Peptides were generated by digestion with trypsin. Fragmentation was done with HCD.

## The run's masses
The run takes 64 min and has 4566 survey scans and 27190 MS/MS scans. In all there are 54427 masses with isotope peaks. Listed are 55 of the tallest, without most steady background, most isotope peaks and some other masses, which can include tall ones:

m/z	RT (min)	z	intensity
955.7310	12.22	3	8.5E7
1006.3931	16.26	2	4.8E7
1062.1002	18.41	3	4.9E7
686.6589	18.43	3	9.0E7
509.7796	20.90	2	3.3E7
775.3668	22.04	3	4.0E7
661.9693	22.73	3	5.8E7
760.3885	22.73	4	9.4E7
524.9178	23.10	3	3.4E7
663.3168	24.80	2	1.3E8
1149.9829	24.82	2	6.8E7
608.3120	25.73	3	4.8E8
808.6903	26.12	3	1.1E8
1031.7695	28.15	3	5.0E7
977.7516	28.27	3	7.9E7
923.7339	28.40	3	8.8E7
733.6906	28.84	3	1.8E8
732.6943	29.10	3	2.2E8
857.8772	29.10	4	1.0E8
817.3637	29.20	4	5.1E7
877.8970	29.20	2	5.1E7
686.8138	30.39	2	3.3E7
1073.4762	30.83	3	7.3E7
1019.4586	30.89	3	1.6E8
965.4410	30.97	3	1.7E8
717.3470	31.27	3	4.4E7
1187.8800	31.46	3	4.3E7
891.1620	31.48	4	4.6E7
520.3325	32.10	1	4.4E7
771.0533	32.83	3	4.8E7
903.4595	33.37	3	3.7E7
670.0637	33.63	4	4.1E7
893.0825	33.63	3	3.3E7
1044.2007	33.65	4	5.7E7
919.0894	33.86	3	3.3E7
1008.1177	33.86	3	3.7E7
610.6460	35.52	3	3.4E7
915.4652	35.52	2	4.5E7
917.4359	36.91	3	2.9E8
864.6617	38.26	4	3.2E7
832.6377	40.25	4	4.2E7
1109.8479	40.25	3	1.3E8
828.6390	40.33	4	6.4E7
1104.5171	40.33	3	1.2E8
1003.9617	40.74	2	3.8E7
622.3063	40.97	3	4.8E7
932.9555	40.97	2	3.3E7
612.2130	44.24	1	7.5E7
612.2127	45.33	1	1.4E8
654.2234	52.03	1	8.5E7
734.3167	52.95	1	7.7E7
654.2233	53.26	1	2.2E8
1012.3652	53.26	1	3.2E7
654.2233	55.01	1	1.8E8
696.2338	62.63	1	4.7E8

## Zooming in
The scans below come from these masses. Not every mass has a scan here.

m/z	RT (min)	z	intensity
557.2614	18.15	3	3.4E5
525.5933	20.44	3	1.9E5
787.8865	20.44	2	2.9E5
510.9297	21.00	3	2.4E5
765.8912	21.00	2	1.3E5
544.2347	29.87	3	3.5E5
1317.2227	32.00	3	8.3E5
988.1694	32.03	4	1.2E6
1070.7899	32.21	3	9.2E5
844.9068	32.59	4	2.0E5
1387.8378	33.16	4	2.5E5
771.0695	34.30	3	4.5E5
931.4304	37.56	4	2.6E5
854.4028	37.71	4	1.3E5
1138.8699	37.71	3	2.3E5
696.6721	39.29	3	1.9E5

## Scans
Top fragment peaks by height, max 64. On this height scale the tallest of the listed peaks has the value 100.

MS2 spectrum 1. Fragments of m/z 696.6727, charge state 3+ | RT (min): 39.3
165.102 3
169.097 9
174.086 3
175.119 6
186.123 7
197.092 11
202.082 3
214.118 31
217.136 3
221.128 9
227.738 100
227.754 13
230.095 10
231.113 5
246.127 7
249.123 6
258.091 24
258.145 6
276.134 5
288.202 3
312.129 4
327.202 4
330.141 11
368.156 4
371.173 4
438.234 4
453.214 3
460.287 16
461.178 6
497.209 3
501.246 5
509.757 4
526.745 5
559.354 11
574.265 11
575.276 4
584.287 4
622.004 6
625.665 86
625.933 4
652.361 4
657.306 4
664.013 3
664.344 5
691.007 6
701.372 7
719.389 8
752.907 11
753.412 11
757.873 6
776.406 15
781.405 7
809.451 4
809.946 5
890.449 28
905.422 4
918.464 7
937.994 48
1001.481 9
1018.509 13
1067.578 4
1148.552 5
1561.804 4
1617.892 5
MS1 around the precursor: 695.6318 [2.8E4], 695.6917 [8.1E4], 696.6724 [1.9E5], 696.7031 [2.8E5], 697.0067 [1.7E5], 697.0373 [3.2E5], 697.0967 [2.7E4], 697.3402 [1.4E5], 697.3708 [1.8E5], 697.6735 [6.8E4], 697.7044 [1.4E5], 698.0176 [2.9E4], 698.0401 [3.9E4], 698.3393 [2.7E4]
Call: NSQMITFTFQNGC(+57.02)VATLR
Probability: 99%
Assignments: 890.45 is y8 | 460.29 is y4 | 776.41 is y7 | 1018.51 is y9 | 330.14 is b3 | 559.35 is y5 | 574.27 is b5 | 1001.48 is y9-17 | 719.39 is y6 | 701.37 is y6-18 | 186.12 is y3-18^2 | 757.87 is y13^2 | 175.12 is y1 | 461.18 is b4 | 501.25 is y9-17^2 | 1148.55 is y10-17 | 509.76 is y9^2 | 905.42 is b8-18 | 312.13 is b3-18 | 657.31 is b6-18 | 202.08 is b2 | 174.09 is a2 | 288.20 is y2
Probably co-isolated: VNPC(+57.02)IGGVILFHETLYQK [z=3] - 214.12 is b2 | 438.23 is y3 | 584.29 is b5 | 652.36 is y5 | 781.41 is y6 | 918.46 is y7 | 1617.89 is y14

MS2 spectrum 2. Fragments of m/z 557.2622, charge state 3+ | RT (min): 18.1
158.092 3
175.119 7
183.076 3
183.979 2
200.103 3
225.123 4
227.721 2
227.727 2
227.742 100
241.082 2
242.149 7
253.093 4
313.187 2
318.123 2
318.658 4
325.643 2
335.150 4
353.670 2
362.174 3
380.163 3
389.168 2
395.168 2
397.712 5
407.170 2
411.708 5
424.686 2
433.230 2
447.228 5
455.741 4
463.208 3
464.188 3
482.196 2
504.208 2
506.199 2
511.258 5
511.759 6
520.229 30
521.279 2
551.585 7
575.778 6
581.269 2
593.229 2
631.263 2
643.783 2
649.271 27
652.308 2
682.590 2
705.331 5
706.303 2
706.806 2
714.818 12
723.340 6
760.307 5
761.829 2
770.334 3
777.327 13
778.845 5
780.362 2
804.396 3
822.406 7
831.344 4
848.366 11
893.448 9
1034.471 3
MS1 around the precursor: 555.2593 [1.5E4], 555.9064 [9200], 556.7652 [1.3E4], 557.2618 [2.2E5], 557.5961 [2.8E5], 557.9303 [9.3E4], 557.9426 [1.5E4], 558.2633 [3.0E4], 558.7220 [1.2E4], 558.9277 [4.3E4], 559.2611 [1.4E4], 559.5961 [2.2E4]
Call: IQAAHDSVAQEGQC(+57.02)R
Probability: 99%
Assignments: 520.23 is y4 | 649.27 is y5 | 777.33 is y6 | 714.82 is y13^2 | 848.37 is y7 | 893.45 is b9 | 242.15 is b2 | 822.41 is b8 | 175.12 is y1 | 551.59 is p-17^3 | 575.78 is b11^2 | 723.34 is b7 | 511.76 is b10^2 13C | 447.23 is b9^2 | 511.26 is b10^2 | 760.31 is y6-17 | 778.85 is y14^2 | 411.71 is b8^2 | 705.33 is b7-18 | 831.34 is y7-17 | 253.09 is HD internal | 318.66 is b6^2 | 225.12 is b2-17 | 335.15 is y2 | 200.10 is QA internal | 1034.47 is y9 | 158.09 is y1-17 | 770.33 is y14-17^2 | 463.21 is y3 | 804.40 is b8-18 | 380.16 is y6-18^2 | 362.17 is b7^2 | 389.17 is y6^2 | 318.12 is y2-17 | 631.26 is y5-18 | 313.19 is b3 | 521.28 is b5 | 395.17 is AAHD internal | 643.78 is y11^2 | 424.69 is y7^2

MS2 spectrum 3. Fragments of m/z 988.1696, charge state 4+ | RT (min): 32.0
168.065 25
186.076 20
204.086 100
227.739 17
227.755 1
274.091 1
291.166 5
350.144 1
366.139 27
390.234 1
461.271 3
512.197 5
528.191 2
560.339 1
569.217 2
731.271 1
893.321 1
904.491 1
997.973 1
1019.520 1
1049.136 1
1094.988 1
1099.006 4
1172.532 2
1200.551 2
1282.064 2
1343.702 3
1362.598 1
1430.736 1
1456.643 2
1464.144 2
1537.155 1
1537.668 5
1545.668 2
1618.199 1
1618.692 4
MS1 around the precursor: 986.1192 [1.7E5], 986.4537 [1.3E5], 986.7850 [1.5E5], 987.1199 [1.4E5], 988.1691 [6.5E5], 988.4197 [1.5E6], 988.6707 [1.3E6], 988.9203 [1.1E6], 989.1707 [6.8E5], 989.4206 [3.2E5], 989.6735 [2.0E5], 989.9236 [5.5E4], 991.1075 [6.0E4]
Call: TNSTC(+57.02)SPNLDAC(+57.02)LVAVSGK carrying about 1956 Da of N-glycan of unsettled composition
Probability: 90%
Assignments: 204.09 is oxonium HexNAc | 366.14 is oxonium HexHexNAc | 168.07 is oxonium HexNAc-2H2O | 186.08 is oxonium HexNAc-H2O | 512.20 is oxonium HexHexNAcFuc | 291.17 is y3 | 1099.01 is Y1^2 | 461.27 is y5 | 1343.70 is y13 | 1200.55 is Y2^2 | 528.19 is oxonium Hex2HexNAc | 731.27 is b7-17 | 1019.52 is y10 | 390.23 is y4 | 1362.60 is Y4^2 | 1430.74 is y14 | 904.49 is y9 | 560.34 is y6

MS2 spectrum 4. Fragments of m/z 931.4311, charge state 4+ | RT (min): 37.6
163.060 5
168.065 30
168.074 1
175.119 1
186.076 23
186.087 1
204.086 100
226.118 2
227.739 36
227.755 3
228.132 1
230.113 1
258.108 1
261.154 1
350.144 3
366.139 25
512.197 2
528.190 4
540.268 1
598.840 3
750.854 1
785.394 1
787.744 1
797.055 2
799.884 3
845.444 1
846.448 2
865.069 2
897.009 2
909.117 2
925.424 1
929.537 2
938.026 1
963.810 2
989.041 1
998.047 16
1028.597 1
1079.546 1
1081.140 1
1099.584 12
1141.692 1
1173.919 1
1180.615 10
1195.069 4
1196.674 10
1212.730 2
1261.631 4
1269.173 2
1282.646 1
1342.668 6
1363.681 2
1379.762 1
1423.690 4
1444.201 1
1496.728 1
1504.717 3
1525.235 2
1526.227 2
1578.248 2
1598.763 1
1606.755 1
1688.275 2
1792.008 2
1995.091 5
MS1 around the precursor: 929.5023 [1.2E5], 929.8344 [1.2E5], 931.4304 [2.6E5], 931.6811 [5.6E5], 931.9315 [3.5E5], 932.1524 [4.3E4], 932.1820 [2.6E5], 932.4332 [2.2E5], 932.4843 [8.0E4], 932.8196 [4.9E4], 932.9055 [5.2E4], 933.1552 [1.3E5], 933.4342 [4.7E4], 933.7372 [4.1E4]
Call: IN(+1930.69)NTHALVSLLQNLNK
Probability: 90%
Assignments: 204.09 is oxonium HexNAc | 168.07 is oxonium HexNAc-2H2O | 366.14 is oxonium HexHexNAc | 186.08 is oxonium HexNAc-H2O | 998.05 is Y1^2 | 1099.58 is Y2^2 | 1180.62 is Y3^2 | 1342.67 is Y5^2 | 1995.09 is Y1 | 1261.63 is Y4^2 | 528.19 is oxonium Hex2HexNAc | 512.20 is oxonium HexHexNAcFuc | 929.54 is y8 | 1212.73 is y11 | 846.45 is b8-17 | 1792.01 is Y0 | 1028.60 is y9 | 1141.69 is y10 | 228.13 is b2 | 261.15 is y2

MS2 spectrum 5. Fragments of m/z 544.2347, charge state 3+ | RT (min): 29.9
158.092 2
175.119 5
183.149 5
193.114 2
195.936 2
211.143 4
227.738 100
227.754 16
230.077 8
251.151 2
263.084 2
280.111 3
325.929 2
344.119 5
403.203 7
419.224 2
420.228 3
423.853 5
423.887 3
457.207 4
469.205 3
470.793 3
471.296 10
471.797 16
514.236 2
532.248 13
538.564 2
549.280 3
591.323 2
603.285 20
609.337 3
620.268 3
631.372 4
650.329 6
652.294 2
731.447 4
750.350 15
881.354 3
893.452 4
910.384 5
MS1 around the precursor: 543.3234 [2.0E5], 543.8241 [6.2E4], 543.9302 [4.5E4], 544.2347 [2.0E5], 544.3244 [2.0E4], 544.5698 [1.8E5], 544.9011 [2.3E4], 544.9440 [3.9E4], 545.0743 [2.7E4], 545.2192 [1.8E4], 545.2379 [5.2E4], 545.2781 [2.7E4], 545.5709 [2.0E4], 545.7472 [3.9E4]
Call: NDGGIYTC(+57.02)FAENNR
Probability: 99%
Assignments: 603.29 is y5 | 750.35 is y6 | 532.25 is y4 | 230.08 is b2 | 403.20 is y3 | 910.38 is y7 | 344.12 is b4 | 175.12 is y1 | 457.21 is b5 | 881.35 is b8 | 620.27 is b6 | 514.24 is y4-18 | 158.09 is y1-17 | 538.56 is p-17^3

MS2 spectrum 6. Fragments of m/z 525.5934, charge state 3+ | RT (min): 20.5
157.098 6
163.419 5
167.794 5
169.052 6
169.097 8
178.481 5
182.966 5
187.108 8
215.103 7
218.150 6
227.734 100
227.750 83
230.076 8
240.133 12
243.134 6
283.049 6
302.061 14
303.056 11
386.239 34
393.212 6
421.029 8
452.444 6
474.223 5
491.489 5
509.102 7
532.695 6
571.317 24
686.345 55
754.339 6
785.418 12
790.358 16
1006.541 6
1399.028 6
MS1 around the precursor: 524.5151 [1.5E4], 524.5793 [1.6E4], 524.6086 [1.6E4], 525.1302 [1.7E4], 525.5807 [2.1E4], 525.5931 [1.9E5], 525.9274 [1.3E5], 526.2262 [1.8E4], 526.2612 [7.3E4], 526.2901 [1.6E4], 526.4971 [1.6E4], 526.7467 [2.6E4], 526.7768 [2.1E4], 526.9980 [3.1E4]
Call: VSTADSTQVDGGAPAAK
Probability: 90%
Assignments: 686.35 is y8 | 386.24 is y4 | 571.32 is y7 | 790.36 is b8 | 240.13 is APA internal | 785.42 is y9 | 169.10 is b2-18 | 230.08 is DGG internal | 187.11 is b2 | 393.21 is y9^2 | 218.15 is y2 | 474.22 is b5

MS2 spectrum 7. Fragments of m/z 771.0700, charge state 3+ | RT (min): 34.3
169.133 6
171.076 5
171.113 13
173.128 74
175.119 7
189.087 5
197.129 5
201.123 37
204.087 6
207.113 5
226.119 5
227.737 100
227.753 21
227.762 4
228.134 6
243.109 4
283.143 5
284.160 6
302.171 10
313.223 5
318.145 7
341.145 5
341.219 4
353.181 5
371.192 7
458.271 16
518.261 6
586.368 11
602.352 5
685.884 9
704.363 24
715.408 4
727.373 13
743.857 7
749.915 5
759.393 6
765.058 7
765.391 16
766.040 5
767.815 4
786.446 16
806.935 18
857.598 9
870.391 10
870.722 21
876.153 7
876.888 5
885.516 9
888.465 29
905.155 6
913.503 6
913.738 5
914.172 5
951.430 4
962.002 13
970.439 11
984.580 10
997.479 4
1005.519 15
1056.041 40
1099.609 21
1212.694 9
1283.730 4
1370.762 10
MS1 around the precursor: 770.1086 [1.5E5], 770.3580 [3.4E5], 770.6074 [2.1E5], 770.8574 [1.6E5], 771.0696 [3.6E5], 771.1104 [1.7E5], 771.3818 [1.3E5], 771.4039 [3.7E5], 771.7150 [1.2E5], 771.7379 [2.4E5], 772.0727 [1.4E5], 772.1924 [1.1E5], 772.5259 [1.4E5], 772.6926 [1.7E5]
Call: TVTSFYNQSAIDVVAEKPSVR
Probability: 99%
Assignments: 173.13 is a2 | 1056.04 is y19^2 | 201.12 is b2 | 888.47 is y16^2 | 704.36 is y19^3 | 1099.61 is y10 | 806.94 is y15^2 | 765.39 is p-17^3 | 786.45 is y7 | 458.27 is y4 | 1005.52 is y18^2 | 171.11 is VA internal | 962.00 is y17^2 | 586.37 is y5 | 984.58 is y9 | 302.17 is b3 | 1370.76 is y13 | 885.52 is y8 | 1212.69 is y11 | 685.88 is y13^2 | 765.06 is p-18^3 | 175.12 is y1 | 371.19 is b4-18 | 518.26 is b5-18 | 284.16 is b3-18 | 189.09 is TS internal | 171.08 is TS-18 internal | 749.92 is y14^2 | 715.41 is y6 | 1283.73 is y12 | 243.11 is NQ internal

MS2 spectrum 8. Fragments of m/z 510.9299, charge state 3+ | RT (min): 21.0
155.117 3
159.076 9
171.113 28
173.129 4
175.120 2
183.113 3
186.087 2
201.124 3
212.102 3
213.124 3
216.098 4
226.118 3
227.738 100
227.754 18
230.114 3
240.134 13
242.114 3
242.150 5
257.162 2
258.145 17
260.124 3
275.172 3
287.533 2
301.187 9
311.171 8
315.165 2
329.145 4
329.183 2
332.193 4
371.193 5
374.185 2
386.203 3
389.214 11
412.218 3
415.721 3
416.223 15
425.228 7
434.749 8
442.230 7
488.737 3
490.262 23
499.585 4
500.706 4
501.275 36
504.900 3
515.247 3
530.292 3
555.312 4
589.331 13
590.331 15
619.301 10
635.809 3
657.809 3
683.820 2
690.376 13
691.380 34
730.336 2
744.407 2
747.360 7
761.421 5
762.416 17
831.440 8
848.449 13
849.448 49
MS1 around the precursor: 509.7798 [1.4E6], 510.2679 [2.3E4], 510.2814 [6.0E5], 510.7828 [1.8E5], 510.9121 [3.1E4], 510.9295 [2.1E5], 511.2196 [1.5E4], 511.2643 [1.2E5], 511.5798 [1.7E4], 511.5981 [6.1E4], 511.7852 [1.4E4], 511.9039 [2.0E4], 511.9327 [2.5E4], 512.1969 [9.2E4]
Call: IQEALTQQSQEQK
Probability: 90%
Assignments: 258.15 is y2-17 | 619.30 is y5 | 747.36 is y6 | 442.23 is b4 | 242.15 is b2 | 371.19 is b3 | 555.31 is b5 | 275.17 is y2 | 515.25 is y4-17 | 488.74 is y8^2 | 386.20 is y3-18 | 374.19 is y6^2 | 730.34 is y6-17 | 257.16 is y2-18
Probably co-isolated: GLSATVTGGQK [z=2] - 171.11 is b2 | 329.18 is b4 | 332.19 is y3 | 389.21 is y4 | 490.26 is y5 | 589.33 is y6 | 690.38 is y7 | 761.42 is y8 | 848.45 is y9

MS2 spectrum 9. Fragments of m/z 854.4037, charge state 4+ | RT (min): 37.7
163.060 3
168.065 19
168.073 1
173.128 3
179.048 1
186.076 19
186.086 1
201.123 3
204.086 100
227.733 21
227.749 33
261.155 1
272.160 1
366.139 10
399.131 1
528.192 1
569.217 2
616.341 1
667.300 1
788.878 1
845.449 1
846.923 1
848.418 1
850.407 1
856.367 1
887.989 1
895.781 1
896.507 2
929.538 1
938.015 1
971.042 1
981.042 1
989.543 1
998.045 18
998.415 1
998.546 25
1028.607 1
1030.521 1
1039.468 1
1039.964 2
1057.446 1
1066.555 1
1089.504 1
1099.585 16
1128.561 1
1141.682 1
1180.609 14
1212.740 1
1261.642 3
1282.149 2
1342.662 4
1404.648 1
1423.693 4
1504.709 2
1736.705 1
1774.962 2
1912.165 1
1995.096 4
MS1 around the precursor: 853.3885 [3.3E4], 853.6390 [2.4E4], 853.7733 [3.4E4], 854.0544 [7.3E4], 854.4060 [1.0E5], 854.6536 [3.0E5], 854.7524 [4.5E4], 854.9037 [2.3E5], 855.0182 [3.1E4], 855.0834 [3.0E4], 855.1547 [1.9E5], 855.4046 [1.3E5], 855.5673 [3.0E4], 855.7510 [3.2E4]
Call: IN(+1622.58)NTHALVSLLQNLNK
Probability: 90%
Assignments: 204.09 is oxonium HexNAc | 998.55 is Y1^2 13C | 186.08 is oxonium HexNAc-H2O | 168.07 is oxonium HexNAc-2H2O | 998.05 is Y1^2 | 1099.59 is Y2^2 | 1180.61 is Y3^2 | 366.14 is oxonium HexHexNAc | 1342.66 is Y5^2 | 1995.10 is Y1 | 1261.64 is Y4^2 | 173.13 is SL-28 internal | 201.12 is SL internal | 896.51 is Y0^2 | 261.16 is y2 | 929.54 is y8 | 528.19 is oxonium Hex2HexNAc | 616.34 is y5 | 1141.68 is y10 | 1212.74 is y11 | 1028.61 is y9

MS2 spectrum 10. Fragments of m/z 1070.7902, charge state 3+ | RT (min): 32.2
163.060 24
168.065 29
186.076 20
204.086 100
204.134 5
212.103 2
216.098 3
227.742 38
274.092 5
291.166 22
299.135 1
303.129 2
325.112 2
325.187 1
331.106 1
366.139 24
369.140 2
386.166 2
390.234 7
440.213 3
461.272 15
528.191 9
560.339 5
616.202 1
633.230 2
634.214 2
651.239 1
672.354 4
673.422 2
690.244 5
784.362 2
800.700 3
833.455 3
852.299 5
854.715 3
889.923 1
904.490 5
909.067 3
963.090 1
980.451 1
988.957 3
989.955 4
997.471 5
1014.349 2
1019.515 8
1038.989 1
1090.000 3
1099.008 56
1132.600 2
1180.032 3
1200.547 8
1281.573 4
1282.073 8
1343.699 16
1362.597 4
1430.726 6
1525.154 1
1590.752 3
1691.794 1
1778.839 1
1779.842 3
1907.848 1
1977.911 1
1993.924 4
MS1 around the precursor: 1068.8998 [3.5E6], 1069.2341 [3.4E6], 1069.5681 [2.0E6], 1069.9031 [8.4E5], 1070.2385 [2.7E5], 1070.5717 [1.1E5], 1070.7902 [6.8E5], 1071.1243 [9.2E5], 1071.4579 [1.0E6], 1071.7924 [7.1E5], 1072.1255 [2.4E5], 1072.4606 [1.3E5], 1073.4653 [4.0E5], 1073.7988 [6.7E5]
Call: TNSTC(+57.02)SPNLDAC(+57.02)LVAVSGK with an N-glycan of about 1216 Da, composition not settled
Probability: 90%
Assignments: 204.09 is oxonium HexNAc | 1099.01 is Y1^2 | 168.07 is oxonium HexNAc-2H2O | 366.14 is oxonium HexHexNAc | 291.17 is y3 | 186.08 is oxonium HexNAc-H2O | 1343.70 is y13 | 461.27 is y5 | 528.19 is oxonium Hex2HexNAc | 1282.07 is Y3^2 13C | 1200.55 is Y2^2 | 1019.52 is y10 | 390.23 is y4 | 1430.73 is y14 | 560.34 is y6 | 904.49 is y9 | 204.13 is y2 | 997.47 is Y0^2 | 1281.57 is Y3^2 | 1993.92 is Y0 | 672.35 is y13^2 | 1362.60 is Y4^2 | 833.46 is y8 | 440.21 is PNLD internal | 800.70 is Y2^3 | 854.72 is Y3^3 | 1590.75 is y15 | 1779.84 is y17 13C | 216.10 is b2 | 1132.60 is y11 | 673.42 is y7 | 634.21 is b6-17 | 212.10 is PN internal | 303.13 is b3 | 386.17 is b4-18 | 633.23 is b6-18 | 1691.79 is y16 | 651.24 is b6 | 889.92 is y17^2 | 299.14 is SPN internal | 325.19 is PNL internal | 1778.84 is y17

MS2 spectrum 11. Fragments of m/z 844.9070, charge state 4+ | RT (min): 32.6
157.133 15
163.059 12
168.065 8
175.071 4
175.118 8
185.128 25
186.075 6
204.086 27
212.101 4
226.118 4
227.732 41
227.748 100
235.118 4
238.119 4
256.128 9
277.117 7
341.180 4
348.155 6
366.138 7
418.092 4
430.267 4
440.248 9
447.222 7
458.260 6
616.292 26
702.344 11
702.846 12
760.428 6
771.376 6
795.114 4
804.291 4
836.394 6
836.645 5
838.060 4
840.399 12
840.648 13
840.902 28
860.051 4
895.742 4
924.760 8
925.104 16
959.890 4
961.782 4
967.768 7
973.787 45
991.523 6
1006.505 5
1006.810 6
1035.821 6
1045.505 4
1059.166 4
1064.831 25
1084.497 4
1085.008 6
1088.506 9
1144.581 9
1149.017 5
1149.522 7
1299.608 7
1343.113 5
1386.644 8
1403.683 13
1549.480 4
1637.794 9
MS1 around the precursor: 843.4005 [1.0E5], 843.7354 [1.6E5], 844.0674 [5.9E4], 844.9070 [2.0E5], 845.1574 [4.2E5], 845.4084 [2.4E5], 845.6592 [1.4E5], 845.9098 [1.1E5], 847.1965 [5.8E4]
Call: LASSVFSSSTLETEHYPHPGGGGSSGSSGSLIQR
Probability: 90%
Assignments: 973.79 is y29^3 | 840.90 is p-17^4 13C | 1064.83 is y32^3 | 185.13 is b2 | 157.13 is a2 | 840.65 is p-17^4 | 1403.68 is y16 | 840.40 is p-18^4 | 702.85 is y16^2 13C | 702.34 is y16^2 | 1637.79 is y18 | 1088.51 is y33^3 | 440.25 is b5-18 | 1386.64 is y28^2 | 924.76 is y28^3 | 175.12 is y1 | 1299.61 is y26^2 | 1149.52 is y23^2 13C | 1085.01 is y22^2 13C | 760.43 is y7 | 458.26 is b5 | 1006.81 is y30^3 | 1035.82 is y31^3 | 991.52 is y10 | 1343.11 is y27^2 | 1149.02 is y23^2 | 341.18 is b4-18 | 212.10 is PGG internal | 430.27 is a5 | 895.74 is y27^3 | 1084.50 is y22^2

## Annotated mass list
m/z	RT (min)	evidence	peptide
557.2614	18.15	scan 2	IQAAHDSVAQEGQC(+57.02)R
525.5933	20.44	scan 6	VSTADSTQVDGGAPAAK
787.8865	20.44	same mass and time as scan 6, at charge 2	VSTADSTQVDGGAPAAK
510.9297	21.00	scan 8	IQEALTQQSQEQK
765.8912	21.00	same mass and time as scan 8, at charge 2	IQEALTQQSQEQK
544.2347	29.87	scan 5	NDGGIYTC(+57.02)FAENNR
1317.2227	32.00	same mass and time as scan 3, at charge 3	TNSTC(+57.02)SPNLDAC(+57.02)LVAVSGK, glycosylated (about 1956 Da of glycan, composition uncertain)
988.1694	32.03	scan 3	TNSTC(+57.02)SPNLDAC(+57.02)LVAVSGK, glycosylated (about 1956 Da of glycan, composition uncertain)
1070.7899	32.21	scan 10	TNSTC(+57.02)SPNLDAC(+57.02)LVAVSGK carrying about 1216 Da of N-glycan of unsettled composition
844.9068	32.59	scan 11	LASSVFSSSTLETEHYPHPGGGGSSGSSGSLIQR
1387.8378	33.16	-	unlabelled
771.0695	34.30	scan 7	TVTSFYNQSAIDVVAEKPSVR
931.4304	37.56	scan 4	IN(+1930.69)NTHALVSLLQNLNK
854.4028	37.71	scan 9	IN(+1622.58)NTHALVSLLQNLNK
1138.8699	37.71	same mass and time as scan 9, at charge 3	IN(+1622.58)NTHALVSLLQNLNK
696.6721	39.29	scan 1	NSQMITFTFQNGC(+57.02)VATLR